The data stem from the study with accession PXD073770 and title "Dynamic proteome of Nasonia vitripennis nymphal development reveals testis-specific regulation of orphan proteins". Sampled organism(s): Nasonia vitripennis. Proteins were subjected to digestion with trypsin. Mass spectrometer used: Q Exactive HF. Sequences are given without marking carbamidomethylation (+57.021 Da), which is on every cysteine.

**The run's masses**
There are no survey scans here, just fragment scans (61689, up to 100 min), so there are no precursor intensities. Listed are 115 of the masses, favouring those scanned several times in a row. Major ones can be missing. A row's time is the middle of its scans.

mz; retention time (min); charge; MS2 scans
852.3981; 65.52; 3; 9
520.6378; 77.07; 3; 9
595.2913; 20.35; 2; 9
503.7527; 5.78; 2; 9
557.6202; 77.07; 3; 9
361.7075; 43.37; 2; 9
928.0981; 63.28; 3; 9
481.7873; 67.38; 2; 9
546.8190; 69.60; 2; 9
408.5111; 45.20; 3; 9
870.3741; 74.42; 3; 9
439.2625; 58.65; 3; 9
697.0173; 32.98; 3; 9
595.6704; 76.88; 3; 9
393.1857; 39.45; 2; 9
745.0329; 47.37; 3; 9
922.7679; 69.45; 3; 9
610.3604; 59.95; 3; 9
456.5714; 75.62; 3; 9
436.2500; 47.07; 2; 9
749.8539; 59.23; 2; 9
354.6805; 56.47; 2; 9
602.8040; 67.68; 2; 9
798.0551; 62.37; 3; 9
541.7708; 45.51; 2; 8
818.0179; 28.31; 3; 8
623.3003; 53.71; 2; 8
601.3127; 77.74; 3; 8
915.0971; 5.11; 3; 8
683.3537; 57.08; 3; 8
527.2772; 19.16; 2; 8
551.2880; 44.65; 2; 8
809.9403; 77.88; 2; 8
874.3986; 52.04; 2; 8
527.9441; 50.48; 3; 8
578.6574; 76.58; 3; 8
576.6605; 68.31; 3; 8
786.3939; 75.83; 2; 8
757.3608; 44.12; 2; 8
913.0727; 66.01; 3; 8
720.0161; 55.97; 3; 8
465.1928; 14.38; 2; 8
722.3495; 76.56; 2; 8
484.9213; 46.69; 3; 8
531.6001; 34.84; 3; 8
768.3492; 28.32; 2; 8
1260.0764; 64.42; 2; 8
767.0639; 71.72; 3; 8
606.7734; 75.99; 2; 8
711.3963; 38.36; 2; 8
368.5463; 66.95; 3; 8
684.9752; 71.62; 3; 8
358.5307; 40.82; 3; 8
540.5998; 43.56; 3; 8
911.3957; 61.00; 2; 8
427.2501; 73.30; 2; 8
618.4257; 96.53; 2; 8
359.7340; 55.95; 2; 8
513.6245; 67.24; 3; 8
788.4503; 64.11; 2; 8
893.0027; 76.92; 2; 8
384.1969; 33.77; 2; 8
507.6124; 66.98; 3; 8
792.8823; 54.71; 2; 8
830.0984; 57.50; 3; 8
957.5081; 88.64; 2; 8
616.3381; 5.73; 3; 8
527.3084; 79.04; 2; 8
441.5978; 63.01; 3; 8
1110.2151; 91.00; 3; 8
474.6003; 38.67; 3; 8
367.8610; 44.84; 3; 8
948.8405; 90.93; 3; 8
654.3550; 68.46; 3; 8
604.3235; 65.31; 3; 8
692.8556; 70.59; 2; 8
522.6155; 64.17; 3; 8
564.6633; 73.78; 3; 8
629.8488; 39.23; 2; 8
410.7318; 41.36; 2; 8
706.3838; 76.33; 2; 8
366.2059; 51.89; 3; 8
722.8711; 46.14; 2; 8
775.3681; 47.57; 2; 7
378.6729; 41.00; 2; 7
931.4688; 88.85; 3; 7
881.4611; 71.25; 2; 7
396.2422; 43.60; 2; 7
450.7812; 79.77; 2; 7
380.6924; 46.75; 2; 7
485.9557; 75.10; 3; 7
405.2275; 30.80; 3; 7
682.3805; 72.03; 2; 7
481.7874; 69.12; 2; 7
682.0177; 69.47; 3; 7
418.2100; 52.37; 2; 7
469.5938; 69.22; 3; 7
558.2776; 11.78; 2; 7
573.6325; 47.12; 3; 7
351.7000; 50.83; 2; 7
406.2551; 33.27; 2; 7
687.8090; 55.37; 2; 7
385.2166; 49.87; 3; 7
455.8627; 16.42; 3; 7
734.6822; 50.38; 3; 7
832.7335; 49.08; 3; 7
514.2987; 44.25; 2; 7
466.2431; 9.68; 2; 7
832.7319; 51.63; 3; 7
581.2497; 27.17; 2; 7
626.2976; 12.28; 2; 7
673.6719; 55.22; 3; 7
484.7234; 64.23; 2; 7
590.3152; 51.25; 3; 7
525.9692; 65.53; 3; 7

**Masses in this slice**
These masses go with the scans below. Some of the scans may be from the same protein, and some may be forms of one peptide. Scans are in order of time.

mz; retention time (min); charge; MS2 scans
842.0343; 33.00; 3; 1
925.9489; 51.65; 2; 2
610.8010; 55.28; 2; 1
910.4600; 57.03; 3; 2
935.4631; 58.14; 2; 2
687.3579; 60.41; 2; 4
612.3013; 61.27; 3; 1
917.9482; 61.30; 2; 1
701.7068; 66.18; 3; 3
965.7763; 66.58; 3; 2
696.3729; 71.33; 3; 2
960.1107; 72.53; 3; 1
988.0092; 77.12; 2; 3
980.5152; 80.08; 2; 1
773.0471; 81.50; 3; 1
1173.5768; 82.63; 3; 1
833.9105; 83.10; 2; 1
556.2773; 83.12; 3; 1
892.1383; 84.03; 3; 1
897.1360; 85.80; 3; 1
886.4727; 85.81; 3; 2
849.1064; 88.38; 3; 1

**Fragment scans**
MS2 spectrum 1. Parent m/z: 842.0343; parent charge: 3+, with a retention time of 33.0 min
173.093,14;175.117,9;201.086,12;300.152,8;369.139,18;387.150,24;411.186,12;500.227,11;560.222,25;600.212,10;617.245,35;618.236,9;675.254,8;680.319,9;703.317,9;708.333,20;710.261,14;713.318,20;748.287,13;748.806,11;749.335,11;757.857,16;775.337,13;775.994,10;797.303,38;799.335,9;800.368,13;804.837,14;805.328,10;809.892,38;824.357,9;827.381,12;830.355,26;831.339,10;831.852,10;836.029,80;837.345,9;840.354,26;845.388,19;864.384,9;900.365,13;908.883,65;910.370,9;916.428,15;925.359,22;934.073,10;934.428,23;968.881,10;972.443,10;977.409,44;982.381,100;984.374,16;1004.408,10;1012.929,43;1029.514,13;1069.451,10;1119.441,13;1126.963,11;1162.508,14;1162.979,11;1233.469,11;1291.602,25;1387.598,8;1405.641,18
Explained peaks: 175.117 -> y(1) +R | 710.261 -> y(6) | 797.303 -> y(7) +S | 925.359 -> y(8) +Q | 982.381 -> y(9) +G | 1119.441 -> y(10) +H | 560.222 -> y(10)++ | 1233.469 -> y(11) +N | 617.245 -> y(11)++ | 748.287 -> y(13)++ +FD | 804.837 -> y(14)++ +L | 840.354 -> y(15)++ +A | 908.883 -> y(16)++ +H | 977.409 -> y(17)++ +H | 1012.929 -> y(18)++ +A | 1162.508 -> y(21)++ +ADI | 775.337 -> y(21)+++ | 201.086 -> b(2) +EA | 387.150 -> b(4) +AD | 500.227 -> b(5) +I | 708.333 -> b(7) +AH | 845.388 -> b(8) +H | 916.428 -> b(9) +A | 1029.514 -> b(10) +L | 1291.602 -> b(12) +FD | 1405.641 -> b(13) +N | 703.317 -> b(13)++ | 800.368 -> b(15)++ +HG | 864.384 -> b(16)++ +Q | 831.339 -> y(15)-H2O++ | 831.852 -> y(15)-NH3++ | 900.365 -> y(16)-NH3++ | 968.881 -> y(17)-NH3++ | 1004.408 -> y(18)-NH3++ | 369.139 -> b(4)-H2O | 827.381 -> b(8)-H2O | 173.093 -> a(2) | 836.029 -> p-H2O+++ | 300.152 -> internal-ADI
Possible identities:
1. EAADIAHHALFDNHGQSCCAGSR, very high, 99%
From: Aldehyde dehydrogenase domain-containing protein (A0A7M7QWC3)

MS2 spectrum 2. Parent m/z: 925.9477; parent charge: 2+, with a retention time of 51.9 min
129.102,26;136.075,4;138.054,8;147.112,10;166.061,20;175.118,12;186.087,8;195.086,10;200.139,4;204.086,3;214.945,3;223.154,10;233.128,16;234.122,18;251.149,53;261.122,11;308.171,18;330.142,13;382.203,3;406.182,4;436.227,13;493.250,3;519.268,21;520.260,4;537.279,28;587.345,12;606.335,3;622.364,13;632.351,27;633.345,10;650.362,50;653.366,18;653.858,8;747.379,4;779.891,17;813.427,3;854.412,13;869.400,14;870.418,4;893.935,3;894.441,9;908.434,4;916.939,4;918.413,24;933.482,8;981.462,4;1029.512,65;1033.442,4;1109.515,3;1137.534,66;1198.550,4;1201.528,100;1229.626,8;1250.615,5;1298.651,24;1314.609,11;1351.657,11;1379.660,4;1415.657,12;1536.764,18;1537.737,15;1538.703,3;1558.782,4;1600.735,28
Explained peaks: 175.118 -> y(1) +R | 918.413 -> y(8) | 1033.442 -> y(9) +D | 1201.528 -> y(11) +PA | 1314.609 -> y(12) +I | 1415.657 -> y(13) +T | 1600.735 -> y(15) +GQ | 869.400 -> y(16)++ +H | 251.149 -> b(2) +IH | 308.171 -> b(3) +G | 436.227 -> b(4) +Q | 537.279 -> b(5) +T | 650.362 -> b(6) +I | 933.482 -> b(9) +PAD | 854.412 -> y(8)-CH4SO | 1137.534 -> y(11)-CH4SO | 1250.615 -> y(12)-CH4SO | 1351.657 -> y(13)-CH4SO | 519.268 -> b(5)-H2O | 632.351 -> b(6)-H2O | 1029.512 -> b(11)-H2O | 223.154 -> a(2) | 622.364 -> a(6) | 916.939 -> p-H2O++ | 186.087 -> internal-GQ | 195.086 -> internal-HG
Possible identities:
1. IHGQTIPADGGFFSM[Oxidation]TR, very high, 99%
From: Aldehyde dehydrogenase domain-containing protein (A0A7M7QWC3)

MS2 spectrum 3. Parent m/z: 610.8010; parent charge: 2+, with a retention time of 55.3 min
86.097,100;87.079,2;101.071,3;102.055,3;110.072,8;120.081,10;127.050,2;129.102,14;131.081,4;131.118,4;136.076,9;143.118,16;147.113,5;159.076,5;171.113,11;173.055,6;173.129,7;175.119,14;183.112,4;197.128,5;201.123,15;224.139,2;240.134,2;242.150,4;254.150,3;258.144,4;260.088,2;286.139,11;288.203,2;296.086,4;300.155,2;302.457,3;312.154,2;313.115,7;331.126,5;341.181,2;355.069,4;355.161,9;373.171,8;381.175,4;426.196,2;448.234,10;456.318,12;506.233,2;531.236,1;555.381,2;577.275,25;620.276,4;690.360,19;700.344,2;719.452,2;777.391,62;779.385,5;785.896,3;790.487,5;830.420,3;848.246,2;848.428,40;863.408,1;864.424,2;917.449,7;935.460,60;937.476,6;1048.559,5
Explained peaks: 175.119 -> y(1) +R | 288.203 -> y(2) +L | 448.234 -> y(3) +C | 577.275 -> y(4) +E | 690.360 -> y(5) +I | 777.391 -> y(6) +S | 848.428 -> y(7) +A | 935.460 -> y(8) +S | 173.055 -> b(2) +GD | 286.139 -> b(3) +I | 373.171 -> b(4) +S | 531.236 -> b(6) +AS | 830.420 -> y(7)-H2O | 917.449 -> y(8)-H2O | 355.161 -> b(4)-H2O | 426.196 -> b(5)-H2O | 258.144 -> a(3) | 131.081 -> internal-SA-CO | 159.076 -> internal-SA | 173.129 -> internal-IS-CO | 183.112 -> internal-IS-H2O | 201.123 -> internal-IS | 86.097 -> Imm-L/I | 102.055 -> Imm-E
Possible identities:
1. GDISASIECLR, very high, 99%
From: Aldehyde dehydrogenase domain-containing protein (A0A7M7QWC3)

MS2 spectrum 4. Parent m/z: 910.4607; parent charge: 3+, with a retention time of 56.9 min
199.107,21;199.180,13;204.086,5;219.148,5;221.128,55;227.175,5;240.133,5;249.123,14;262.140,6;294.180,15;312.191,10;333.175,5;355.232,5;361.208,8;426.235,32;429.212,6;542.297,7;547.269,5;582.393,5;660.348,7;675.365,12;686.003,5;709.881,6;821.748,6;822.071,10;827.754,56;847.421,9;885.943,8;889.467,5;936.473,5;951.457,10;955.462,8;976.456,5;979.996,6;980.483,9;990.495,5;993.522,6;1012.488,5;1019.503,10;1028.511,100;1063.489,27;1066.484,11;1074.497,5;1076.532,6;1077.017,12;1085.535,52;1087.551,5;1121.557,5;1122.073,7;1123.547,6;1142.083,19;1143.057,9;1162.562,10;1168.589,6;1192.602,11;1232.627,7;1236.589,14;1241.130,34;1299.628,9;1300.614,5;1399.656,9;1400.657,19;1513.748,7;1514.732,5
Explained peaks: 262.140 -> y(2) +DK | 361.208 -> y(3) +V | 547.269 -> y(5) +AD | 675.365 -> y(6) +K | 847.421 -> y(8) +GD | 976.456 -> y(9) +E | 1063.489 -> y(10) +S | 1162.562 -> y(11) +V | 1299.628 -> y(12) +H | 1400.657 -> y(13) +T | 1513.748 -> y(14) +I | 885.943 -> y(17)++ +GTV | 936.473 -> y(18)++ +T | 979.996 -> y(19)++ +S | 1028.511 -> y(20)++ +P | 1085.535 -> y(21)++ +N | 1142.083 -> y(22)++ +I | 1192.602 -> y(23)++ +T | 1241.130 -> y(24)++ +P | 827.754 -> y(24)+++ | 249.123 -> b(2) +TF | 1076.532 -> y(21)-H2O++ | 1077.017 -> y(21)-NH3++ | 1232.627 -> y(24)-NH3++ | 429.212 -> b(4)-H2O | 542.297 -> b(5)-H2O | 1019.503 -> b(20)-NH3++ | 221.128 -> a(2) | 199.107 -> internal-PT | 294.180 -> internal-PTI-H2O | 312.191 -> internal-PTI | 426.235 -> internal-PTIN
Possible identities:
1. TFPTINPSTGTVITHVSEGDKADVDK, very high, 99%
From: Aldehyde dehydrogenase domain-containing protein (A0A7M7QWC3)
Further peaks fit a co-eluting peptide: IIQKVQDYVNKYGLDYQQAQGEK (3+, m/z 910.14): 227.175 -> b(2) | 333.175 -> y(3) | 355.232 -> b(3) | 582.393 -> b(5) | 951.457 -> y(8) | 1066.484 -> y(9) | 1236.589 -> y(11) | 1399.656 -> y(12)

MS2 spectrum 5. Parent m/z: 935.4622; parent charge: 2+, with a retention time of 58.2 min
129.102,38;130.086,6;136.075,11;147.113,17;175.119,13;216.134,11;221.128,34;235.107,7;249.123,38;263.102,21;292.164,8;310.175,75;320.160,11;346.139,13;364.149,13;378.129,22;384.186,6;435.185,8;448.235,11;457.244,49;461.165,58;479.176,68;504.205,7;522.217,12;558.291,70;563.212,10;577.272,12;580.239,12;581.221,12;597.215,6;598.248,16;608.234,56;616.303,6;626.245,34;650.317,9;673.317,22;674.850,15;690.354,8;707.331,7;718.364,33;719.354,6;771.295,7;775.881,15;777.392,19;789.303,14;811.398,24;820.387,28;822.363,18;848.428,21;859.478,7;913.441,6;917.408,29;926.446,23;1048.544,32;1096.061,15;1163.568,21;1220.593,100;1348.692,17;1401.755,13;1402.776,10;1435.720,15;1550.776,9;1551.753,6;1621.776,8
Against scan 3, this peptide measures about 649.32 Da heavier. The peaks in common include scan 3's y(1), y(3), y(4), y(5), y(6) and y(7). Shifted by that mass: scan 3's b(2) to 822.363 (b(8) here).
Explained peaks: 175.119 -> y(1) +R | 448.235 -> y(3) +CL | 577.272 -> y(4) +E | 690.354 -> y(5) +I | 777.392 -> y(6) +S | 848.428 -> y(7) +A | 1048.544 -> y(9) +IS | 1163.568 -> y(10) +D | 1220.593 -> y(11) +G | 1348.692 -> y(12) +K | 674.850 -> y(12)++ | 1435.720 -> y(13) +S | 718.364 -> y(13)++ | 1550.776 -> y(14) +D | 775.881 -> y(14)++ | 1621.776 -> y(15) +A | 811.398 -> y(15)++ | 249.123 -> b(2) +TF | 320.160 -> b(3) +A | 435.185 -> b(4) +D | 522.217 -> b(5) +S | 650.317 -> b(6) +K | 707.331 -> b(7) +G | 822.363 -> b(8) +D | 504.205 -> b(5)-H2O | 221.128 -> a(2) | 292.164 -> a(3) | 926.446 -> p-H2O++ | 216.134 -> internal-SK
Possible identities:
1. TFADSKGDISASIECLR, high, 90%
From: Aldehyde dehydrogenase domain-containing protein (A0A7M7QWC3)

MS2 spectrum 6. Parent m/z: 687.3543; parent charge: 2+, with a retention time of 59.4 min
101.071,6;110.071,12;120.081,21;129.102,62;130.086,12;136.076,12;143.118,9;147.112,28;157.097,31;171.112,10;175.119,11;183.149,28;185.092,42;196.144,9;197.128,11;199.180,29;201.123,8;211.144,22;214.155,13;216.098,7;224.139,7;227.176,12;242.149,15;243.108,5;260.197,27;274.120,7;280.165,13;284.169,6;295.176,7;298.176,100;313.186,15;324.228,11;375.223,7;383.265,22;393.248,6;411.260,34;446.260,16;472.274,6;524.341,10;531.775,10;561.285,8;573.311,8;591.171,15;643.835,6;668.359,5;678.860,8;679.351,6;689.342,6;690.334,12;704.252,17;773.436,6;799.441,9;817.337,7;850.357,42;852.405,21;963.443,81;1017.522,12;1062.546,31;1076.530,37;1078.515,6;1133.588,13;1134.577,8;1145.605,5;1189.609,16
Explained peaks: 147.112 -> y(1) +K | 260.197 -> y(2) +I | 375.223 -> y(3) +D | 446.260 -> y(4) +A | 561.285 -> y(5) +D | 690.334 -> y(6) +E | 850.357 -> y(7) +C | 963.443 -> y(8) +I | 1076.530 -> y(9) +I | 1189.609 -> y(10) +L | 643.835 -> y(11)++ +P | 185.092 -> b(2) +SP | 298.176 -> b(3) +L | 411.260 -> b(4) +I | 524.341 -> b(5) +I | 129.102 -> y(1)-H2O | 130.086 -> y(1)-NH3 | 280.165 -> b(3)-H2O | 393.248 -> b(4)-H2O | 157.097 -> a(2) | 383.265 -> a(4) | 183.149 -> internal-PL-CO | 199.180 -> internal-LI-CO | 211.144 -> internal-PL | 227.176 -> internal-LI | 274.120 -> internal-IC | 324.228 -> internal-PLI
Possible identities:
1. SPLIICEDADIK, very high, 99%
From: Aldehyde dehydrogenase domain-containing protein (A0A7M7QWC3)
Further peaks fit a co-eluting peptide: QLAPIYDQLGEK (2+, m/z 687.87): 242.149 -> b(2) | 313.186 -> b(3) | 689.342 -> y(6) | 852.405 -> y(7) | 1062.546 -> y(9) | 1133.588 -> y(10)

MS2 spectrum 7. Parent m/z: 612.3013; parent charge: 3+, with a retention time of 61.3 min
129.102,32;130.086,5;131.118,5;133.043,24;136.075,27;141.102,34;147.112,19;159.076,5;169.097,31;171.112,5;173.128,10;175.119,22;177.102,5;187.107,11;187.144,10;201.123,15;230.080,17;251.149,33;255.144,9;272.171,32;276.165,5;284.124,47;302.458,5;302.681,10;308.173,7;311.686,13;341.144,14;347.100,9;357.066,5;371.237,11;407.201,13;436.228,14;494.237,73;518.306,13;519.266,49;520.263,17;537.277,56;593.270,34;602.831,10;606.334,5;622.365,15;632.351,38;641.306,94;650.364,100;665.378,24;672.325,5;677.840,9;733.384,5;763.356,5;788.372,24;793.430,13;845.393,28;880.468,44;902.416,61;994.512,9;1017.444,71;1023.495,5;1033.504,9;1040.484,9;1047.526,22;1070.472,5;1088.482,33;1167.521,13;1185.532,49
Against scan 2, the neutral mass is about 16.00 Da lighter. The peaks in common include that scan's b(2), b(3), b(4), b(5), b(6) and y(1). Moved by the same mass: that scan's y(8) to 902.416, y(9) to 1017.444, y(11) to 1185.532.
Explained peaks: 175.119 -> y(1) +R | 276.165 -> y(2) +T | 407.201 -> y(3) +M | 494.237 -> y(4) +S | 641.306 -> y(5) +F | 788.372 -> y(6) +F | 845.393 -> y(7) +G | 902.416 -> y(8) +G | 1017.444 -> y(9) +D | 1088.482 -> y(10) +A | 1185.532 -> y(11) +P | 593.270 -> y(11)++ | 251.149 -> b(2) +IH | 308.173 -> b(3) +G | 436.228 -> b(4) +Q | 537.277 -> b(5) +T | 650.364 -> b(6) +I | 1047.526 -> b(11) | 1070.472 -> y(10)-H2O | 1167.521 -> y(11)-H2O | 519.266 -> b(5)-H2O | 632.351 -> b(6)-H2O | 622.365 -> a(6) | 141.102 -> internal-PA-CO | 169.097 -> internal-PA | 284.124 -> internal-PAD | 341.144 -> internal-PADG
Possible identities:
1. IHGQTIPADGGFFSMTR, very high, 99%
From: Aldehyde dehydrogenase domain-containing protein (A0A7M7QWC3)

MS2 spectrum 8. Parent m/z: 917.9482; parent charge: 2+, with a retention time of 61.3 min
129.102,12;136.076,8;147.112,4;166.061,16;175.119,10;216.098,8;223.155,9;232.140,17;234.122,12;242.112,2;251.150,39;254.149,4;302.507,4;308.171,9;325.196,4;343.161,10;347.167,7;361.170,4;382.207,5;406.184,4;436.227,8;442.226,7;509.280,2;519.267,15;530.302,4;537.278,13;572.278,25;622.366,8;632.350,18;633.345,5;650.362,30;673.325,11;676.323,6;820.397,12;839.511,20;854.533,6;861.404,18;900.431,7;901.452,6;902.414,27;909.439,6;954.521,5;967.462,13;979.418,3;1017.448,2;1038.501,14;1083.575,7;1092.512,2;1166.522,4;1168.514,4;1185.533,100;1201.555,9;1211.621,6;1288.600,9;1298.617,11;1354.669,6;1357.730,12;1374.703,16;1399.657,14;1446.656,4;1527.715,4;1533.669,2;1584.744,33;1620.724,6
The same neutral mass as scan 7, at another charge and at about the same time. Recurring here: scan 7's b(3), b(4), b(5), b(6), y(1), y(8), y(9) and y(11).
Explained peaks: 175.119 -> y(1) +R | 902.414 -> y(8) | 1017.448 -> y(9) +D | 1185.533 -> y(11) +PA | 1298.617 -> y(12) +I | 1399.657 -> y(13) +T | 1527.715 -> y(14) +Q | 1584.744 -> y(15) +G | 861.404 -> y(16)++ +H | 251.150 -> b(2) +IH | 308.171 -> b(3) +G | 436.227 -> b(4) +Q | 537.278 -> b(5) +T | 650.362 -> b(6) +I | 1168.514 -> y(11)-NH3 | 519.267 -> b(5)-H2O | 632.350 -> b(6)-H2O | 223.155 -> a(2) | 509.280 -> a(5) | 622.366 -> a(6) | 909.439 -> p-NH3++
Possible identities:
1. IHGQTIPADGGFFSMTR, very high, 99%
From: Aldehyde dehydrogenase domain-containing protein (A0A7M7QWC3)

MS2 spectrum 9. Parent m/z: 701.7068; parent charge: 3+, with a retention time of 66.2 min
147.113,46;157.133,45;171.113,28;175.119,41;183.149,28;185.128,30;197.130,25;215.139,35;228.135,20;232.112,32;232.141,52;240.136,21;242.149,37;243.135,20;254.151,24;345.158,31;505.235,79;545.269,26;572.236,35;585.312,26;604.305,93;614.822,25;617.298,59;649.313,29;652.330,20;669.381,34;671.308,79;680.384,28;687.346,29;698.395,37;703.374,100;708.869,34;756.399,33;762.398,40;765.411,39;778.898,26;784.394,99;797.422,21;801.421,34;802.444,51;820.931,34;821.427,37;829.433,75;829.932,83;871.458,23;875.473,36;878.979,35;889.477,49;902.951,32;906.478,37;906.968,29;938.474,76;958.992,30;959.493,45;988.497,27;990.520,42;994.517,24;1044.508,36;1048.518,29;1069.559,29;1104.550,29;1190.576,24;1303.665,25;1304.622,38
Explained peaks: 175.119 -> y(1) +R | 232.141 -> y(2) +G | 649.313 -> y(6) | 762.398 -> y(7) +I | 875.473 -> y(8) +L | 1069.559 -> y(10) +GH | 778.898 -> y(15)++ | 829.433 -> y(16)++ +T | 902.951 -> y(17)++ +F | 938.474 -> y(18)++ +A | 614.822 -> b(12)++ | 801.421 -> b(15)++ +LIM[Oxidation] | 585.312 -> y(6)-CH4SO | 698.395 -> y(7)-CH4SO | 797.422 -> y(16)-CH4SO++ | 906.478 -> y(18)-CH4SO++ | 829.932 -> y(16)++ isotope
Possible identities:
1. KVAFTGSTEIGHLIM[Oxidation]QAAGR, very high, 99%
From: Aldehyde dehydrogenase domain-containing protein (A0A7M7QWC3)

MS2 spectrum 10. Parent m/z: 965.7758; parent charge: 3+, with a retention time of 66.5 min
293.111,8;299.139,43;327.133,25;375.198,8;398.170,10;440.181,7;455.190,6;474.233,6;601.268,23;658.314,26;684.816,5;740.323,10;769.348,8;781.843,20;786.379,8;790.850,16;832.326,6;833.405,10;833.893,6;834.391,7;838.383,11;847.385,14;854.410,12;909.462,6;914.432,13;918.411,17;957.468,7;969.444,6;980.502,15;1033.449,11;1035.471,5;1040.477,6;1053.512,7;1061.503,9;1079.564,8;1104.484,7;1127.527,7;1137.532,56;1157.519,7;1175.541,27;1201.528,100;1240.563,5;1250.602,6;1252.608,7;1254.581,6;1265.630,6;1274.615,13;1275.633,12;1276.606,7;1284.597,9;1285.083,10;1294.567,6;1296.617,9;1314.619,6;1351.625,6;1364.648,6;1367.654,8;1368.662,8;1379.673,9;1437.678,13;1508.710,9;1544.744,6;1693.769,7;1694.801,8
Explained peaks: 918.411 -> y(8) | 1033.449 -> y(9) +D | 1104.484 -> y(10) +A | 1201.528 -> y(11) +P | 601.268 -> y(11)++ | 1314.619 -> y(12) +I | 1127.527 -> y(20)++ | 1284.597 -> y(23)++ +AGW | 327.133 -> b(2) +YY | 398.170 -> b(3) +A | 455.190 -> b(4) +G | 1157.519 -> b(9) | 1294.567 -> b(10) +H | 740.323 -> b(12)++ +GQ | 790.850 -> b(13)++ +T | 1693.769 -> b(14) +I | 847.385 -> b(14)++ | 854.410 -> y(8)-CH4SO | 969.444 -> y(9)-CH4SO | 1040.477 -> y(10)-CH4SO | 1137.532 -> y(11)-CH4SO | 1296.617 -> y(12)-H2O | 1240.563 -> y(22)-NH3++ | 781.843 -> b(13)-H2O++ | 838.383 -> b(14)-H2O++ | 299.139 -> a(2)
Possible identities:
1. YYAGWCDKIHGQTIPADGGFFSM[Oxidation]TR with an M+1 precursor, very high, 99%
From: Aldehyde dehydrogenase domain-containing protein (A0A7M7QWC3)

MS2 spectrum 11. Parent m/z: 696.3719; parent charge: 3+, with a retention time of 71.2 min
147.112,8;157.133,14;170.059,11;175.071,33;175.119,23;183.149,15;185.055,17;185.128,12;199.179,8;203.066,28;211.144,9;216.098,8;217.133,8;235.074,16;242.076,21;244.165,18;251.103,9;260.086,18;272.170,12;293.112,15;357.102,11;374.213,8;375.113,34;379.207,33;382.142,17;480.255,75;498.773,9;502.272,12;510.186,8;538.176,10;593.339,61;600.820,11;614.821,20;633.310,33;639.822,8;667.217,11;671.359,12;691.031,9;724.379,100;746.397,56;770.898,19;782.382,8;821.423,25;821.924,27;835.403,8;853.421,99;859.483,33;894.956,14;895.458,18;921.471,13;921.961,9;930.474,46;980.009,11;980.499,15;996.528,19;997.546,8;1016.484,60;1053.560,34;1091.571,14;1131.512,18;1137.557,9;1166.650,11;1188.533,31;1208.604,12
Against scan 9, this peptide measures about 16.00 Da lighter. Recurring here: that scan's b(12)++ and y(1). Moved by the same mass, divided by the ion's charge: that scan's y(6) to 633.310, y(7) to 746.397, y(8) to 859.483, y(10) to 1053.560, y(15)++ to 770.898.
Explained peaks: 175.119 -> y(1) +R | 374.213 -> y(4) +AAG | 502.272 -> y(5) +Q | 633.310 -> y(6) +M | 746.397 -> y(7) +I | 859.483 -> y(8) +L | 996.528 -> y(9) +H | 498.773 -> y(9)++ | 1053.560 -> y(10) +G | 1166.650 -> y(11) +I | 770.898 -> y(15)++ | 821.423 -> y(16)++ +T | 894.956 -> y(17)++ +F | 930.474 -> y(18)++ +A | 980.009 -> y(19)++ +V | 921.471 -> b(9) | 1091.571 -> b(11) +IG | 614.821 -> b(12)++ +H | 671.359 -> b(13)++ +L | 921.961 -> y(18)-NH3++ | 211.144 -> b(2)-NH3 | 821.924 -> y(16)++ isotope | 895.458 -> y(17)++ isotope
Possible identities:
1. KVAFTGSTEIGHLIMQAAGR, very high, 99%
From: Aldehyde dehydrogenase domain-containing protein (A0A7M7QWC3)
Further peaks fit a co-eluting peptide: DSGDYEMITGFR (2+, m/z 695.80): 203.066 -> b(2) | 260.086 -> b(3) | 375.113 -> b(4) | 379.207 -> y(3) | 480.255 -> y(4) | 538.176 -> b(5) | 593.339 -> y(5) | 667.217 -> b(6) | 724.379 -> y(6) | 853.421 -> y(7) | 1016.484 -> y(8) | 1131.512 -> y(9) | 1188.533 -> y(10)

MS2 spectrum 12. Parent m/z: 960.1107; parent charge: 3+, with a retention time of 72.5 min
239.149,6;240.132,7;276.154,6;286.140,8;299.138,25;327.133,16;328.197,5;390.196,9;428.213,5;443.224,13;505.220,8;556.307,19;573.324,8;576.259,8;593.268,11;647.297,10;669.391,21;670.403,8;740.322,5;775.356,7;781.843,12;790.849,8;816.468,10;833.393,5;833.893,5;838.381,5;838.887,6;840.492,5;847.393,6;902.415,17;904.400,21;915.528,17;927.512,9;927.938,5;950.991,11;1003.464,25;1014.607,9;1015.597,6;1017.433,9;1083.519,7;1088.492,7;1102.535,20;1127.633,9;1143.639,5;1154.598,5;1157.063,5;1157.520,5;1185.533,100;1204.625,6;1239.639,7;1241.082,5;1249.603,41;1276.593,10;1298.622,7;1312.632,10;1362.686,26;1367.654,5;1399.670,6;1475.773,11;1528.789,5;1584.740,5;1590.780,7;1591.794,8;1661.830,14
Against scan 7, this peptide measures about 1043.43 Da heavier. The peaks in common include scan 7's y(8), y(9), y(10), y(11) and y(11)++.
Explained peaks: 902.415 -> y(8) | 1017.433 -> y(9) +D | 1088.492 -> y(10) +A | 1185.533 -> y(11) +P | 593.268 -> y(11)++ | 1298.622 -> y(12) +I | 1399.670 -> y(13) +T | 1584.740 -> y(15) +GQ | 1241.082 -> y(22)++ | 1276.593 -> y(23)++ +A | 327.133 -> b(2) +YY | 1157.520 -> b(9) | 740.322 -> b(12)++ +HGQ | 790.849 -> b(13)++ +T | 847.393 -> b(14)++ +I | 781.843 -> b(13)-H2O++ | 838.381 -> b(14)-H2O++ | 838.887 -> b(14)-NH3++ | 299.138 -> a(2)
Possible identities:
1. YYAGWCDKIHGQTIPADGGFFSMTR, high, 90%
From: Aldehyde dehydrogenase domain-containing protein (A0A7M7QWC3)
Further peaks fit a co-eluting peptide: KQADIIFVVEQAADNEK (2+, m/z 959.50): 276.154 -> y(2) | 328.197 -> b(3) | 390.196 -> y(3) | 443.224 -> b(4) | 505.220 -> y(4) | 556.307 -> b(5) | 576.259 -> y(5) | 647.297 -> y(6) | 669.391 -> b(6) | 775.356 -> y(7) | 904.400 -> y(8) | 915.528 -> b(8) | 1003.464 -> y(9) | 1102.535 -> y(10) | 1143.639 -> b(10) | 1249.603 -> y(11) | 1362.686 -> y(12) | 1475.773 -> y(13) | 1528.789 -> b(14) | 1661.830 -> y(15)

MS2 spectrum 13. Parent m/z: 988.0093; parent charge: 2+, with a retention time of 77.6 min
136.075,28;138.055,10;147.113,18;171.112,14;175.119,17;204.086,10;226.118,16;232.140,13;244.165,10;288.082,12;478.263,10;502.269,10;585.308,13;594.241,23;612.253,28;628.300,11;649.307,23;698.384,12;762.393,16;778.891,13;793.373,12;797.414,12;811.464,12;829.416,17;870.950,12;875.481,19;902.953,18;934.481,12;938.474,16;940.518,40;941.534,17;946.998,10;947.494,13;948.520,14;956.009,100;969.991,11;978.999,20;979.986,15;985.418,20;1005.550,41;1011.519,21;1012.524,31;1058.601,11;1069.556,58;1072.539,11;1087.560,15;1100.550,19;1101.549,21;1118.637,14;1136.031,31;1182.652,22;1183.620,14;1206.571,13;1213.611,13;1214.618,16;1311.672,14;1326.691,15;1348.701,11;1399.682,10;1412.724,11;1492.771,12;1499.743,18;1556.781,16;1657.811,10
Relative to scan 9, the neutral mass is about 128.09 Da lighter. The peaks in common include that scan's y(6), y(7), y(8), y(10), y(15)++, y(16)++, y(17)++ and y(18)++.
Explained peaks: 175.119 -> y(1) +R | 232.140 -> y(2) +G | 502.269 -> y(5) +QAA | 649.307 -> y(6) +M[Oxidation] | 762.393 -> y(7) +I | 875.481 -> y(8) +L | 1012.524 -> y(9) +H | 1069.556 -> y(10) +G | 1182.652 -> y(11) +I | 1311.672 -> y(12) +E | 1412.724 -> y(13) +T | 1499.743 -> y(14) +S | 1556.781 -> y(15) +G | 778.891 -> y(15)++ | 1657.811 -> y(16) +T | 829.416 -> y(16)++ | 902.953 -> y(17)++ +F | 938.474 -> y(18)++ +A | 171.112 -> b(2) +VA | 793.373 -> b(8) | 1100.550 -> b(11) +IGH | 1213.611 -> b(12) +L | 1326.691 -> b(13) +I | 585.308 -> y(6)-CH4SO | 1005.550 -> y(10)-CH4SO | 1118.637 -> y(11)-CH4SO | 797.414 -> y(16)-CH4SO++ | 870.950 -> y(17)-CH4SO++ | 1072.539 -> a(11) | 956.009 -> p-CH4SO++ | 978.999 -> p-H2O++ | 1101.549 -> b(11) isotope | 1214.618 -> b(12) isotope
Possible identities:
1. VAFTGSTEIGHLIM[Oxidation]QAAGR, very high, 99%
From: Aldehyde dehydrogenase domain-containing protein (A0A7M7QWC3)

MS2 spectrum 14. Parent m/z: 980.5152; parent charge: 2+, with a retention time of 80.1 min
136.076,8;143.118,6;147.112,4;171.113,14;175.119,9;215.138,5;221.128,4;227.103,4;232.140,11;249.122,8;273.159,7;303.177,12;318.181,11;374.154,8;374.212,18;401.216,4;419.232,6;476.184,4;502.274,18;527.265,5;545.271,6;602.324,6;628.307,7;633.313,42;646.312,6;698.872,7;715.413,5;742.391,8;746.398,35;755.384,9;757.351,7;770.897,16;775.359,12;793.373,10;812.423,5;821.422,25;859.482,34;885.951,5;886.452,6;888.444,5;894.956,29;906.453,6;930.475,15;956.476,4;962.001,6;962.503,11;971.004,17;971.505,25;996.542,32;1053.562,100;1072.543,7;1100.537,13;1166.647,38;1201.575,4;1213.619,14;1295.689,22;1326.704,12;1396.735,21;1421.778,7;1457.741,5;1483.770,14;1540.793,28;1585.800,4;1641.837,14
Explained peaks: 175.119 -> y(1) +R | 232.140 -> y(2) +G | 303.177 -> y(3) +A | 374.212 -> y(4) +A | 502.274 -> y(5) +Q | 633.313 -> y(6) +M | 746.398 -> y(7) +I | 859.482 -> y(8) +L | 996.542 -> y(9) +H | 1053.562 -> y(10) +G | 1166.647 -> y(11) +I | 1295.689 -> y(12) +E | 1396.735 -> y(13) +T | 698.872 -> y(13)++ | 1483.770 -> y(14) +S | 742.391 -> y(14)++ | 1540.793 -> y(15) +G | 770.897 -> y(15)++ | 1641.837 -> y(16) +T | 821.422 -> y(16)++ | 894.956 -> y(17)++ +F | 930.475 -> y(18)++ +A | 171.113 -> b(2) +VA | 318.181 -> b(3) +F | 419.232 -> b(4) +T | 793.373 -> b(8) | 906.453 -> b(9) +I | 1100.537 -> b(11) +GH | 1213.619 -> b(12) +L | 1326.704 -> b(13) +I | 1457.741 -> b(14) +M | 1585.800 -> b(15) +Q | 812.423 -> y(16)-H2O++ | 885.951 -> y(17)-H2O++ | 401.216 -> b(4)-H2O | 545.271 -> b(6)-H2O | 775.359 -> b(8)-H2O | 888.444 -> b(9)-H2O | 143.118 -> a(2) | 1072.543 -> a(11) | 971.004 -> p-H2O++ | 971.505 -> p-NH3++ | 221.128 -> internal-FT-CO | 249.122 -> internal-FT | 886.452 -> y(17)-H2O++ isotope
Possible identities:
1. VAFTGSTEIGHLIMQAAGR with an M+1 precursor, very high, 99%
From: Aldehyde dehydrogenase domain-containing protein (A0A7M7QWC3)

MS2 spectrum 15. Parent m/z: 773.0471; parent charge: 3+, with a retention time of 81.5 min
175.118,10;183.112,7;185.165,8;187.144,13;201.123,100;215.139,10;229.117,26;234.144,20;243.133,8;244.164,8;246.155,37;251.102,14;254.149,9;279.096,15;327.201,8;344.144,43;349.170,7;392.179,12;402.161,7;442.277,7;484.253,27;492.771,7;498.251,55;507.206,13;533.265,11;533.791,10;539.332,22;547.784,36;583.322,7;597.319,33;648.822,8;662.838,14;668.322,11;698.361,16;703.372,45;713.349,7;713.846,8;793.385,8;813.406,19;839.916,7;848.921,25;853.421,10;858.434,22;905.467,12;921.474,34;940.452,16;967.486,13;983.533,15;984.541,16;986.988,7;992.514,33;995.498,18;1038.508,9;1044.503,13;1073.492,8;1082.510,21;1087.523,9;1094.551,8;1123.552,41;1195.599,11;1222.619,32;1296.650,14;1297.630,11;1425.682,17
Explained peaks: 234.144 -> y(2) +SK | 349.170 -> y(3) +D | 668.322 -> y(6) +TFA | 967.486 -> y(9) +NGK | 484.253 -> y(9)++ | 1082.510 -> y(10) +D | 1195.599 -> y(11) +L | 1296.650 -> y(12) +T | 648.822 -> y(12)++ | 1425.682 -> y(13) +E | 713.349 -> y(13)++ | 813.406 -> y(15)++ +SI | 848.921 -> y(16)++ +A | 905.467 -> y(17)++ +L | 986.988 -> y(18)++ +Y | 1044.503 -> y(19)++ +D | 229.117 -> b(2) +DI | 344.144 -> b(3) +D | 507.206 -> b(4) +Y | 839.916 -> y(16)-H2O++ | 940.452 -> b(17)-NH3++ | 201.123 -> a(2) | 392.179 -> internal-IDY | 713.846 -> y(13)++ isotope
Possible identities:
1. DIDYLASIETLDNGKTFADSK with an M+1 precursor, very high, 99%
From: Aldehyde dehydrogenase domain-containing protein (A0A7M7QWC3)

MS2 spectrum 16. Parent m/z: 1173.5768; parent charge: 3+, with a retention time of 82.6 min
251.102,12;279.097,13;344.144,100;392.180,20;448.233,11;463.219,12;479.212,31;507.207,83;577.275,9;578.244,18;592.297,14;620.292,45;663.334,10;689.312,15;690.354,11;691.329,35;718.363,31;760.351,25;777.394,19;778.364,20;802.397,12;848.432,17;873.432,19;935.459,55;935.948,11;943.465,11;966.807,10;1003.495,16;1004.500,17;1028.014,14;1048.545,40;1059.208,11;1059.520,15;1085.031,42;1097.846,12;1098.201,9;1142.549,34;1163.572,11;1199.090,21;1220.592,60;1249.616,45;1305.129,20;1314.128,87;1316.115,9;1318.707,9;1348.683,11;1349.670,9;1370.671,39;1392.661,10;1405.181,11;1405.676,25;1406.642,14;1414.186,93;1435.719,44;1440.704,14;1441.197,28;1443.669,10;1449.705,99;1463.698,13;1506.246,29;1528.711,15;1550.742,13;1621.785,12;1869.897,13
Explained peaks: 448.233 -> y(3) +CLR | 577.275 -> y(4) +E | 690.354 -> y(5) +I | 777.394 -> y(6) +S | 848.432 -> y(7) +A | 935.459 -> y(8) +S | 1048.545 -> y(9) +I | 1163.572 -> y(10) +D | 1220.592 -> y(11) +G | 1348.683 -> y(12) +K | 1435.719 -> y(13) +S | 718.363 -> y(13)++ | 1550.742 -> y(14) +D | 1621.785 -> y(15) +A | 1869.897 -> y(17) +TF | 1028.014 -> y(19)++ +GK | 1085.031 -> y(20)++ +N | 1142.549 -> y(21)++ +D | 1199.090 -> y(22)++ +L | 1249.616 -> y(23)++ +T | 1314.128 -> y(24)++ +E | 1370.671 -> y(25)++ +I | 1414.186 -> y(26)++ +S | 1449.705 -> y(27)++ +A | 1506.246 -> y(28)++ +L | 344.144 -> b(3) +DID | 507.207 -> b(4) +Y | 620.292 -> b(5) +L | 691.329 -> b(6) +A | 778.364 -> b(7) +S | 1463.698 -> b(13) | 802.397 -> y(15)-H2O++ | 1305.129 -> y(24)-H2O++ | 1405.181 -> y(26)-H2O++ | 1440.704 -> y(27)-H2O++ | 1441.197 -> y(27)-NH3++ | 760.351 -> b(7)-H2O | 873.432 -> b(8)-H2O | 1405.676 -> b(27)-H2O++ | 479.212 -> a(4) | 592.297 -> a(5) | 663.334 -> a(6) | 251.102 -> internal-DY-CO | 279.097 -> internal-DY | 392.180 -> internal-IDY | 463.219 -> internal-DYLA
Possible identities:
1. DIDYLASIETLDNGKTFADSKGDISASIECLR with an M+1 precursor, very high, 99%
From: Aldehyde dehydrogenase domain-containing protein (A0A7M7QWC3)

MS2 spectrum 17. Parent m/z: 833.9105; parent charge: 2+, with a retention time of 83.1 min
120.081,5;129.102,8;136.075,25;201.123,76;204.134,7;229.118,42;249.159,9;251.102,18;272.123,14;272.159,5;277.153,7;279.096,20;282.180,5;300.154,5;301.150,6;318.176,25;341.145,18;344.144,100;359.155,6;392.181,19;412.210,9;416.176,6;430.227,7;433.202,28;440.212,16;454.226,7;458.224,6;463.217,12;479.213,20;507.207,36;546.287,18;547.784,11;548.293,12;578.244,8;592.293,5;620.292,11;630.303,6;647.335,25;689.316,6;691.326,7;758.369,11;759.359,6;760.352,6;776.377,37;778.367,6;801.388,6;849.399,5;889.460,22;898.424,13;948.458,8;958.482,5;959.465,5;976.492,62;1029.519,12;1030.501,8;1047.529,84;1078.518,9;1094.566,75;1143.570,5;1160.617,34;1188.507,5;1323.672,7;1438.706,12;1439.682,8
Explained peaks: 204.134 -> y(2) +GK | 318.176 -> y(3) +N | 433.202 -> y(4) +D | 546.287 -> y(5) +L | 647.335 -> y(6) +T | 776.377 -> y(7) +E | 889.460 -> y(8) +I | 976.492 -> y(9) +S | 1047.529 -> y(10) +A | 1160.617 -> y(11) +L | 1323.672 -> y(12) +Y | 1438.706 -> y(13) +D | 229.118 -> b(2) +DI | 344.144 -> b(3) +D | 507.207 -> b(4) +Y | 620.292 -> b(5) +L | 691.326 -> b(6) +A | 778.367 -> b(7) +S | 129.102 -> y(1)-H2O | 301.150 -> y(3)-NH3 | 416.176 -> y(4)-NH3 | 630.303 -> y(6)-NH3 | 758.369 -> y(7)-H2O | 958.482 -> y(9)-H2O | 959.465 -> y(9)-NH3 | 1029.519 -> y(10)-H2O | 1030.501 -> y(10)-NH3 | 760.352 -> b(7)-H2O | 201.123 -> a(2) | 479.213 -> a(4) | 592.293 -> a(5) | 249.159 -> internal-YL-CO | 251.102 -> internal-DY-CO | 272.159 -> internal-LAS | 277.153 -> internal-YL | 279.096 -> internal-DY | 392.181 -> internal-IDY | 463.217 -> internal-DYLA | 136.075 -> Imm-Y
Possible identities:
1. DIDYLASIETLDNGK, very high, 99%
From: Aldehyde dehydrogenase domain-containing protein (A0A7M7QWC3)

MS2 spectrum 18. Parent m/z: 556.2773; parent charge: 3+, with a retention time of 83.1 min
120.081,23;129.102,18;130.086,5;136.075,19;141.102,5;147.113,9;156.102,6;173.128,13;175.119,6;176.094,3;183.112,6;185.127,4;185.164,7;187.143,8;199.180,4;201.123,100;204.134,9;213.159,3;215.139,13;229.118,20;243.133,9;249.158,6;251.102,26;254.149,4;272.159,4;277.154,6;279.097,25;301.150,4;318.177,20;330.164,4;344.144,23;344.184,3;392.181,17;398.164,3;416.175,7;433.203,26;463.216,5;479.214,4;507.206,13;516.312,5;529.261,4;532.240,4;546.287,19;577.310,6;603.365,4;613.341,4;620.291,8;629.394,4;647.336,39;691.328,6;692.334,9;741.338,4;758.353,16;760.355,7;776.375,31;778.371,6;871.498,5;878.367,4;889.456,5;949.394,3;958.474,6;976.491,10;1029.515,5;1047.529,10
The same neutral mass as scan 17, at another charge and at about the same time. Shared peaks include that scan's y(3), y(4), y(5), y(6), y(7), y(8), y(9) and y(10).
Explained peaks: 147.113 -> y(1) +K | 204.134 -> y(2) +G | 318.177 -> y(3) +N | 433.203 -> y(4) +D | 546.287 -> y(5) +L | 647.336 -> y(6) +T | 776.375 -> y(7) +E | 889.456 -> y(8) +I | 976.491 -> y(9) +S | 1047.529 -> y(10) +A | 229.118 -> b(2) +DI | 344.144 -> b(3) +D | 507.206 -> b(4) +Y | 620.291 -> b(5) +L | 691.328 -> b(6) +A | 129.102 -> y(1)-H2O | 130.086 -> y(1)-NH3 | 301.150 -> y(3)-NH3 | 416.175 -> y(4)-NH3 | 529.261 -> y(5)-NH3 | 958.474 -> y(9)-H2O | 1029.515 -> y(10)-H2O | 760.355 -> b(7)-H2O | 201.123 -> a(2) | 479.214 -> a(4) | 185.127 -> internal-LA | 187.143 -> internal-TL-CO | 215.139 -> internal-TL | 243.133 -> internal-IE | 249.158 -> internal-YL-CO | 251.102 -> internal-DY-CO | 254.149 -> internal-LAS-H2O | 272.159 -> internal-LAS | 277.154 -> internal-YL | 279.097 -> internal-DY | 330.164 -> internal-SIE | 392.181 -> internal-IDY | 463.216 -> internal-DYLA | 136.075 -> Imm-Y
Possible identities:
1. DIDYLASIETLDNGK, very high, 99%
From: Aldehyde dehydrogenase domain-containing protein (A0A7M7QWC3)

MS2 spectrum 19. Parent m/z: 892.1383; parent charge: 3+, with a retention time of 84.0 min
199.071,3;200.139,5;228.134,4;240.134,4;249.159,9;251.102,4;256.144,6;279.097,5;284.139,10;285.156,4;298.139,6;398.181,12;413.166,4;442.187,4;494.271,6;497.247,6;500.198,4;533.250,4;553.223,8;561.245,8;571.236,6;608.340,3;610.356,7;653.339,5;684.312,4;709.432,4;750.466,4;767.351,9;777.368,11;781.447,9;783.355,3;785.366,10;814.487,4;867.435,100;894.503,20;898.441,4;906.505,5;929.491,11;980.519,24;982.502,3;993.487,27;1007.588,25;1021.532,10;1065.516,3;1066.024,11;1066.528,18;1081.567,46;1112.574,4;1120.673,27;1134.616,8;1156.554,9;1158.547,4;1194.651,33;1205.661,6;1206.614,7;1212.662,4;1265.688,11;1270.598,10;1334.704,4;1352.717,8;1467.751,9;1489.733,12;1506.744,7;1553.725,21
Explained peaks: 783.355 -> y(6) | 993.487 -> y(8) +PI | 497.247 -> y(8)++ | 1156.554 -> y(9) +Y | 1270.598 -> y(10) +N | 1553.725 -> y(12) +PW | 777.368 -> y(12)++ | 256.144 -> b(5)++ | 610.356 -> b(6) +V | 894.503 -> b(9) +VGQ | 1007.588 -> b(10) +I | 1120.673 -> b(11) +I | 929.491 -> y(8)-CH4SO | 1489.733 -> y(12)-CH4SO | 240.134 -> b(2)-H2O | 285.156 -> internal-VGQ | 398.181 -> internal-PWN | 561.245 -> internal-PWNY
Possible identities:
1. KEPVGVVGQIIPWNYPIMM[Oxidation]TAWK with an M+1 precursor, low, 45%
2. KEPVGVVGQIIPWNYPIM[Oxidation]MTAWK with an M+1 precursor, low, 40%
3. KEPVGVVGQIIPWNYPIMMTAW[Oxidation]K with an M+1 precursor, very low, 5%
From: Aldehyde dehydrogenase domain-containing protein (A0A7M7QWC3)

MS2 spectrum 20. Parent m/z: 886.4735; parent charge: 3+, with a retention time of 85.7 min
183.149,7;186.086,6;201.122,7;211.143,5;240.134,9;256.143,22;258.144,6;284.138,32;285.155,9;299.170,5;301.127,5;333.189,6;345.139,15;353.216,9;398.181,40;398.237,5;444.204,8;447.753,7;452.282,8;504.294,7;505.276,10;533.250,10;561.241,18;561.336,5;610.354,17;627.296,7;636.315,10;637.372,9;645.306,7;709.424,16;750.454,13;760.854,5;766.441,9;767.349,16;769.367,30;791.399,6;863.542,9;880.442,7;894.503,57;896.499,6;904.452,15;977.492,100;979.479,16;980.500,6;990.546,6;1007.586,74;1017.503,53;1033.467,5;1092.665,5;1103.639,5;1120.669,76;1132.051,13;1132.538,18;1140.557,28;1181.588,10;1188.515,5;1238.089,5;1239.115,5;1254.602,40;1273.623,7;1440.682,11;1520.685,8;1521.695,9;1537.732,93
Explained peaks: 333.189 -> y(2) +WK | 505.276 -> y(4) +TA | 636.315 -> y(5) +M | 767.349 -> y(6) +M | 880.442 -> y(7) +I | 977.492 -> y(8) +P | 1140.557 -> y(9) +Y | 1254.602 -> y(10) +N | 1440.682 -> y(11) +W | 1537.732 -> y(12) +P | 769.367 -> y(12)++ | 258.144 -> b(2) +KE | 256.143 -> b(5)++ +PVG | 610.354 -> b(6) +V | 709.424 -> b(7) +V | 766.441 -> b(8) +G | 894.503 -> b(9) +Q | 447.753 -> b(9)++ | 1007.586 -> b(10) +I | 504.294 -> b(10)++ | 1120.669 -> b(11) +I | 1520.685 -> y(12)-NH3 | 760.854 -> y(12)-NH3++ | 240.134 -> b(2)-H2O | 990.546 -> b(10)-NH3 | 1103.639 -> b(11)-NH3 | 183.149 -> internal-IP-CO | 186.086 -> internal-GQ | 211.143 -> internal-IP | 284.138 -> internal-PW | 285.155 -> internal-VGQ | 299.170 -> internal-GQI | 301.127 -> internal-WN | 353.216 -> internal-PVGV | 398.181 -> internal-PWN | 398.237 -> internal-VGQI | 452.282 -> internal-QIIP | 561.241 -> internal-PWNY | 645.306 -> internal-PIMMTA | 1521.695 -> y(12)-NH3 isotope
Possible identities:
1. KEPVGVVGQIIPWNYPIMMTAWK, very high, 99%
From: Aldehyde dehydrogenase domain-containing protein (A0A7M7QWC3)

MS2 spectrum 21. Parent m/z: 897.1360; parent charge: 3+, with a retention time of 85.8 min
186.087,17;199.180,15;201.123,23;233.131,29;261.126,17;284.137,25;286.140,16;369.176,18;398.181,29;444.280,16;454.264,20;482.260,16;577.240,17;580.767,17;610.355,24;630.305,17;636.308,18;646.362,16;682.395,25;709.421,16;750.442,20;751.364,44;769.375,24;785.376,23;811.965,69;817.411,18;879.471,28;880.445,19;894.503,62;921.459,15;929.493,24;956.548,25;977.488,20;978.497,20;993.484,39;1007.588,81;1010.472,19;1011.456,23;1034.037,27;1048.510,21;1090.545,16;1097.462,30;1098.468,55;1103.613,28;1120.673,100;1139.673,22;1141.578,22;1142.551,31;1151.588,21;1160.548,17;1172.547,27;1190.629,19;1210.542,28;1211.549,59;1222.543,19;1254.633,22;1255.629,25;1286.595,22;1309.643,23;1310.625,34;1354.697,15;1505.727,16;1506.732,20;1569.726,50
Compared with scan 20, this peptide measures about 31.99 Da heavier. The peaks in common include scan 20's b(6), b(7), b(9), b(10) and b(11). Shifted by that mass, divided by the ion's charge: scan 20's y(9) to 1172.547, y(10) to 1286.595, y(12) to 1569.726, y(12)++ to 785.376.
Explained peaks: 1172.547 -> y(9) | 1286.595 -> y(10) +N | 1569.726 -> y(12) +PW | 785.376 -> y(12)++ | 454.264 -> b(4) | 610.355 -> b(6) +GV | 709.421 -> b(7) +V | 894.503 -> b(9) +GQ | 1007.588 -> b(10) +I | 1120.673 -> b(11) +I | 1505.727 -> y(12)-CH4SO | 398.181 -> internal-PWN | 1506.732 -> y(12)-CH4SO isotope
Possible identities:
1. KEPVGVVGQIIPWNYPIM[Oxidation]M[Oxidation]TAWK, high, 90%
From: Aldehyde dehydrogenase domain-containing protein (A0A7M7QWC3)

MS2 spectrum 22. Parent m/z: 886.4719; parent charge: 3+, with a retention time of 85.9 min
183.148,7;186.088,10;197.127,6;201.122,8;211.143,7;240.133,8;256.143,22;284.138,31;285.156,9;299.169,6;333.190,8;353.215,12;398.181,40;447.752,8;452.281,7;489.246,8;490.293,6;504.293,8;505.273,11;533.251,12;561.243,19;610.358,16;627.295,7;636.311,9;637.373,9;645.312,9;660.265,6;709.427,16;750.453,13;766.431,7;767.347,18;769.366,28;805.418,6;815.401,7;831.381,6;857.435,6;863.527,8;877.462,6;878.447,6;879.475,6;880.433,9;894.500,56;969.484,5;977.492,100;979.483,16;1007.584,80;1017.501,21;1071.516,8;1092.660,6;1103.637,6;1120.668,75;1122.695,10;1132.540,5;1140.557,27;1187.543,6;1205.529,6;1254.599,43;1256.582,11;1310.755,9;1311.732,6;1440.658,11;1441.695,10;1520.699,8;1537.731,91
Same precursor as scan 20 and at about the same time. The peaks in common include that scan's y(6), y(7), y(8), y(9), y(10), y(11), y(12) and y(12)++.
Explained peaks: 333.190 -> y(2) +WK | 505.273 -> y(4) +TA | 636.311 -> y(5) +M | 767.347 -> y(6) +M | 880.433 -> y(7) +I | 977.492 -> y(8) +P | 489.246 -> y(8)++ | 1140.557 -> y(9) +Y | 1254.599 -> y(10) +N | 1440.658 -> y(11) +W | 1537.731 -> y(12) +P | 769.366 -> y(12)++ | 256.143 -> b(5)++ | 610.358 -> b(6) +V | 709.427 -> b(7) +V | 766.431 -> b(8) +G | 894.500 -> b(9) +Q | 447.752 -> b(9)++ | 1007.584 -> b(10) +I | 504.293 -> b(10)++ | 1120.668 -> b(11) +I | 1520.699 -> y(12)-NH3 | 240.133 -> b(2)-H2O | 877.462 -> b(9)-NH3 | 1103.637 -> b(11)-NH3 | 183.148 -> internal-IP-CO | 186.088 -> internal-GQ | 197.127 -> internal-PV | 211.143 -> internal-IP | 284.138 -> internal-PW | 299.169 -> internal-GQI | 353.215 -> internal-PVGV | 398.181 -> internal-PWN | 452.281 -> internal-QIIP | 561.243 -> internal-PWNY
Possible identities:
1. KEPVGVVGQIIPWNYPIMMTAWK, very high, 99%
From: Aldehyde dehydrogenase domain-containing protein (A0A7M7QWC3)

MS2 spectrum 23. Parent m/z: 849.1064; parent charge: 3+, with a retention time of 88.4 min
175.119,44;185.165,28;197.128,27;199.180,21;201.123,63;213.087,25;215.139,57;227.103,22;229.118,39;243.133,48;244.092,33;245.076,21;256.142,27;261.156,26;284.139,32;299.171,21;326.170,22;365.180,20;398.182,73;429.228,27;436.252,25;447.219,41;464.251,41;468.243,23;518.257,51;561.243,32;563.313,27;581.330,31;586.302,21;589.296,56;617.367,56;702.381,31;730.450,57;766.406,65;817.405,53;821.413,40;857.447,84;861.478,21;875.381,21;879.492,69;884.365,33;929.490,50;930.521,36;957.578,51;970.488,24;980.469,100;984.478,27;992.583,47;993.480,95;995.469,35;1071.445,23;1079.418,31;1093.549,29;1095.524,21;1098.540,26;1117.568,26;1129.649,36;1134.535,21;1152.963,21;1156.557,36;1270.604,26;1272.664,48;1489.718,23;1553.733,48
Explained peaks: 993.480 -> y(8) | 1156.557 -> y(9) +Y | 1270.604 -> y(10) +N | 1553.733 -> y(12) +PW | 227.103 -> b(2) +EP | 326.170 -> b(3) +V | 581.330 -> b(6) +GVV | 766.406 -> b(8) +GQ | 879.492 -> b(9) +I | 992.583 -> b(10) +I | 929.490 -> y(8)-CH4SO | 365.180 -> b(4)-H2O | 464.251 -> b(5)-H2O | 563.313 -> b(6)-H2O | 861.478 -> b(9)-H2O | 299.171 -> internal-GQI | 398.182 -> internal-PWN | 561.243 -> internal-PWNY
Possible identities:
1. EPVGVVGQIIPWNYPIM[Oxidation]MTAWK, very low, 20%
2. EPVGVVGQIIPWNYPIMM[Oxidation]TAWK, very low, 15%
3. anything else, moderate, 65%
From: Aldehyde dehydrogenase domain-containing protein (A0A7M7QWC3), if the peptide is right

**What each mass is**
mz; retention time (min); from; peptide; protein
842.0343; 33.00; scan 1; EAADIAHHALFDNHGQSCCAGSR; Aldehyde dehydrogenase domain-containing protein (A0A7M7QWC3)
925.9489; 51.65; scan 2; IHGQTIPADGGFFSM[Oxidation]TR; Aldehyde dehydrogenase domain-containing protein (A0A7M7QWC3)
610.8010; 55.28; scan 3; GDISASIECLR; Aldehyde dehydrogenase domain-containing protein (A0A7M7QWC3)
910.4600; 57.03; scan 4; TFPTINPSTGTVITHVSEGDKADVDK; Aldehyde dehydrogenase domain-containing protein (A0A7M7QWC3)
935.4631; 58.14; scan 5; TFADSKGDISASIECLR; Aldehyde dehydrogenase domain-containing protein (A0A7M7QWC3)
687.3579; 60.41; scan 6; SPLIICEDADIK; Aldehyde dehydrogenase domain-containing protein (A0A7M7QWC3)
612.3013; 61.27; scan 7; IHGQTIPADGGFFSMTR; Aldehyde dehydrogenase domain-containing protein (A0A7M7QWC3)
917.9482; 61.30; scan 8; IHGQTIPADGGFFSMTR; Aldehyde dehydrogenase domain-containing protein (A0A7M7QWC3)
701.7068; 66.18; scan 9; KVAFTGSTEIGHLIM[Oxidation]QAAGR; Aldehyde dehydrogenase domain-containing protein (A0A7M7QWC3)
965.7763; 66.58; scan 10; YYAGWCDKIHGQTIPADGGFFSM[Oxidation]TR with an M+1 precursor; Aldehyde dehydrogenase domain-containing protein (A0A7M7QWC3)
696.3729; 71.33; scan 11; KVAFTGSTEIGHLIMQAAGR; Aldehyde dehydrogenase domain-containing protein (A0A7M7QWC3)
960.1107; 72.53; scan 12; YYAGWCDKIHGQTIPADGGFFSMTR; Aldehyde dehydrogenase domain-containing protein (A0A7M7QWC3)
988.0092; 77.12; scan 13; VAFTGSTEIGHLIM[Oxidation]QAAGR; Aldehyde dehydrogenase domain-containing protein (A0A7M7QWC3)
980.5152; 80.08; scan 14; VAFTGSTEIGHLIMQAAGR with an M+1 precursor; Aldehyde dehydrogenase domain-containing protein (A0A7M7QWC3)
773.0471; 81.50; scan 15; DIDYLASIETLDNGKTFADSK with an M+1 precursor; Aldehyde dehydrogenase domain-containing protein (A0A7M7QWC3)
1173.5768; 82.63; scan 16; DIDYLASIETLDNGKTFADSKGDISASIECLR with an M+1 precursor; Aldehyde dehydrogenase domain-containing protein (A0A7M7QWC3)
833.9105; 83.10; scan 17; DIDYLASIETLDNGK; Aldehyde dehydrogenase domain-containing protein (A0A7M7QWC3)
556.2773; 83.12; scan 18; DIDYLASIETLDNGK; Aldehyde dehydrogenase domain-containing protein (A0A7M7QWC3)
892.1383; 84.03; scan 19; KEPVGVVGQIIPWNYPIMM[Oxidation]TAWK with an M+1 precursor (site uncertain); Aldehyde dehydrogenase domain-containing protein (A0A7M7QWC3)
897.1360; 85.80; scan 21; KEPVGVVGQIIPWNYPIM[Oxidation]M[Oxidation]TAWK; Aldehyde dehydrogenase domain-containing protein (A0A7M7QWC3)
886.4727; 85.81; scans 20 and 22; KEPVGVVGQIIPWNYPIMMTAWK; Aldehyde dehydrogenase domain-containing protein (A0A7M7QWC3)
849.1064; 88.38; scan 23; EPVGVVGQIIPWNYPIM[Oxidation]MTAWK (only a guess); Aldehyde dehydrogenase domain-containing protein (A0A7M7QWC3), if the peptide is right

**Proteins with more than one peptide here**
- Scans 1, 2, 3, 4, 5, 6, 7, 8, 9, 10, 11, 12, 13, 14, 15, 16, 17, 18, 19, 20, 21 and 22: 13 peptides of Aldehyde dehydrogenase domain-containing protein (A0A7M7QWC3). These scans cover residues 27-52, 89-168, 230-249 and 263-297 of its 487 residues. Scan 23 may belong here too.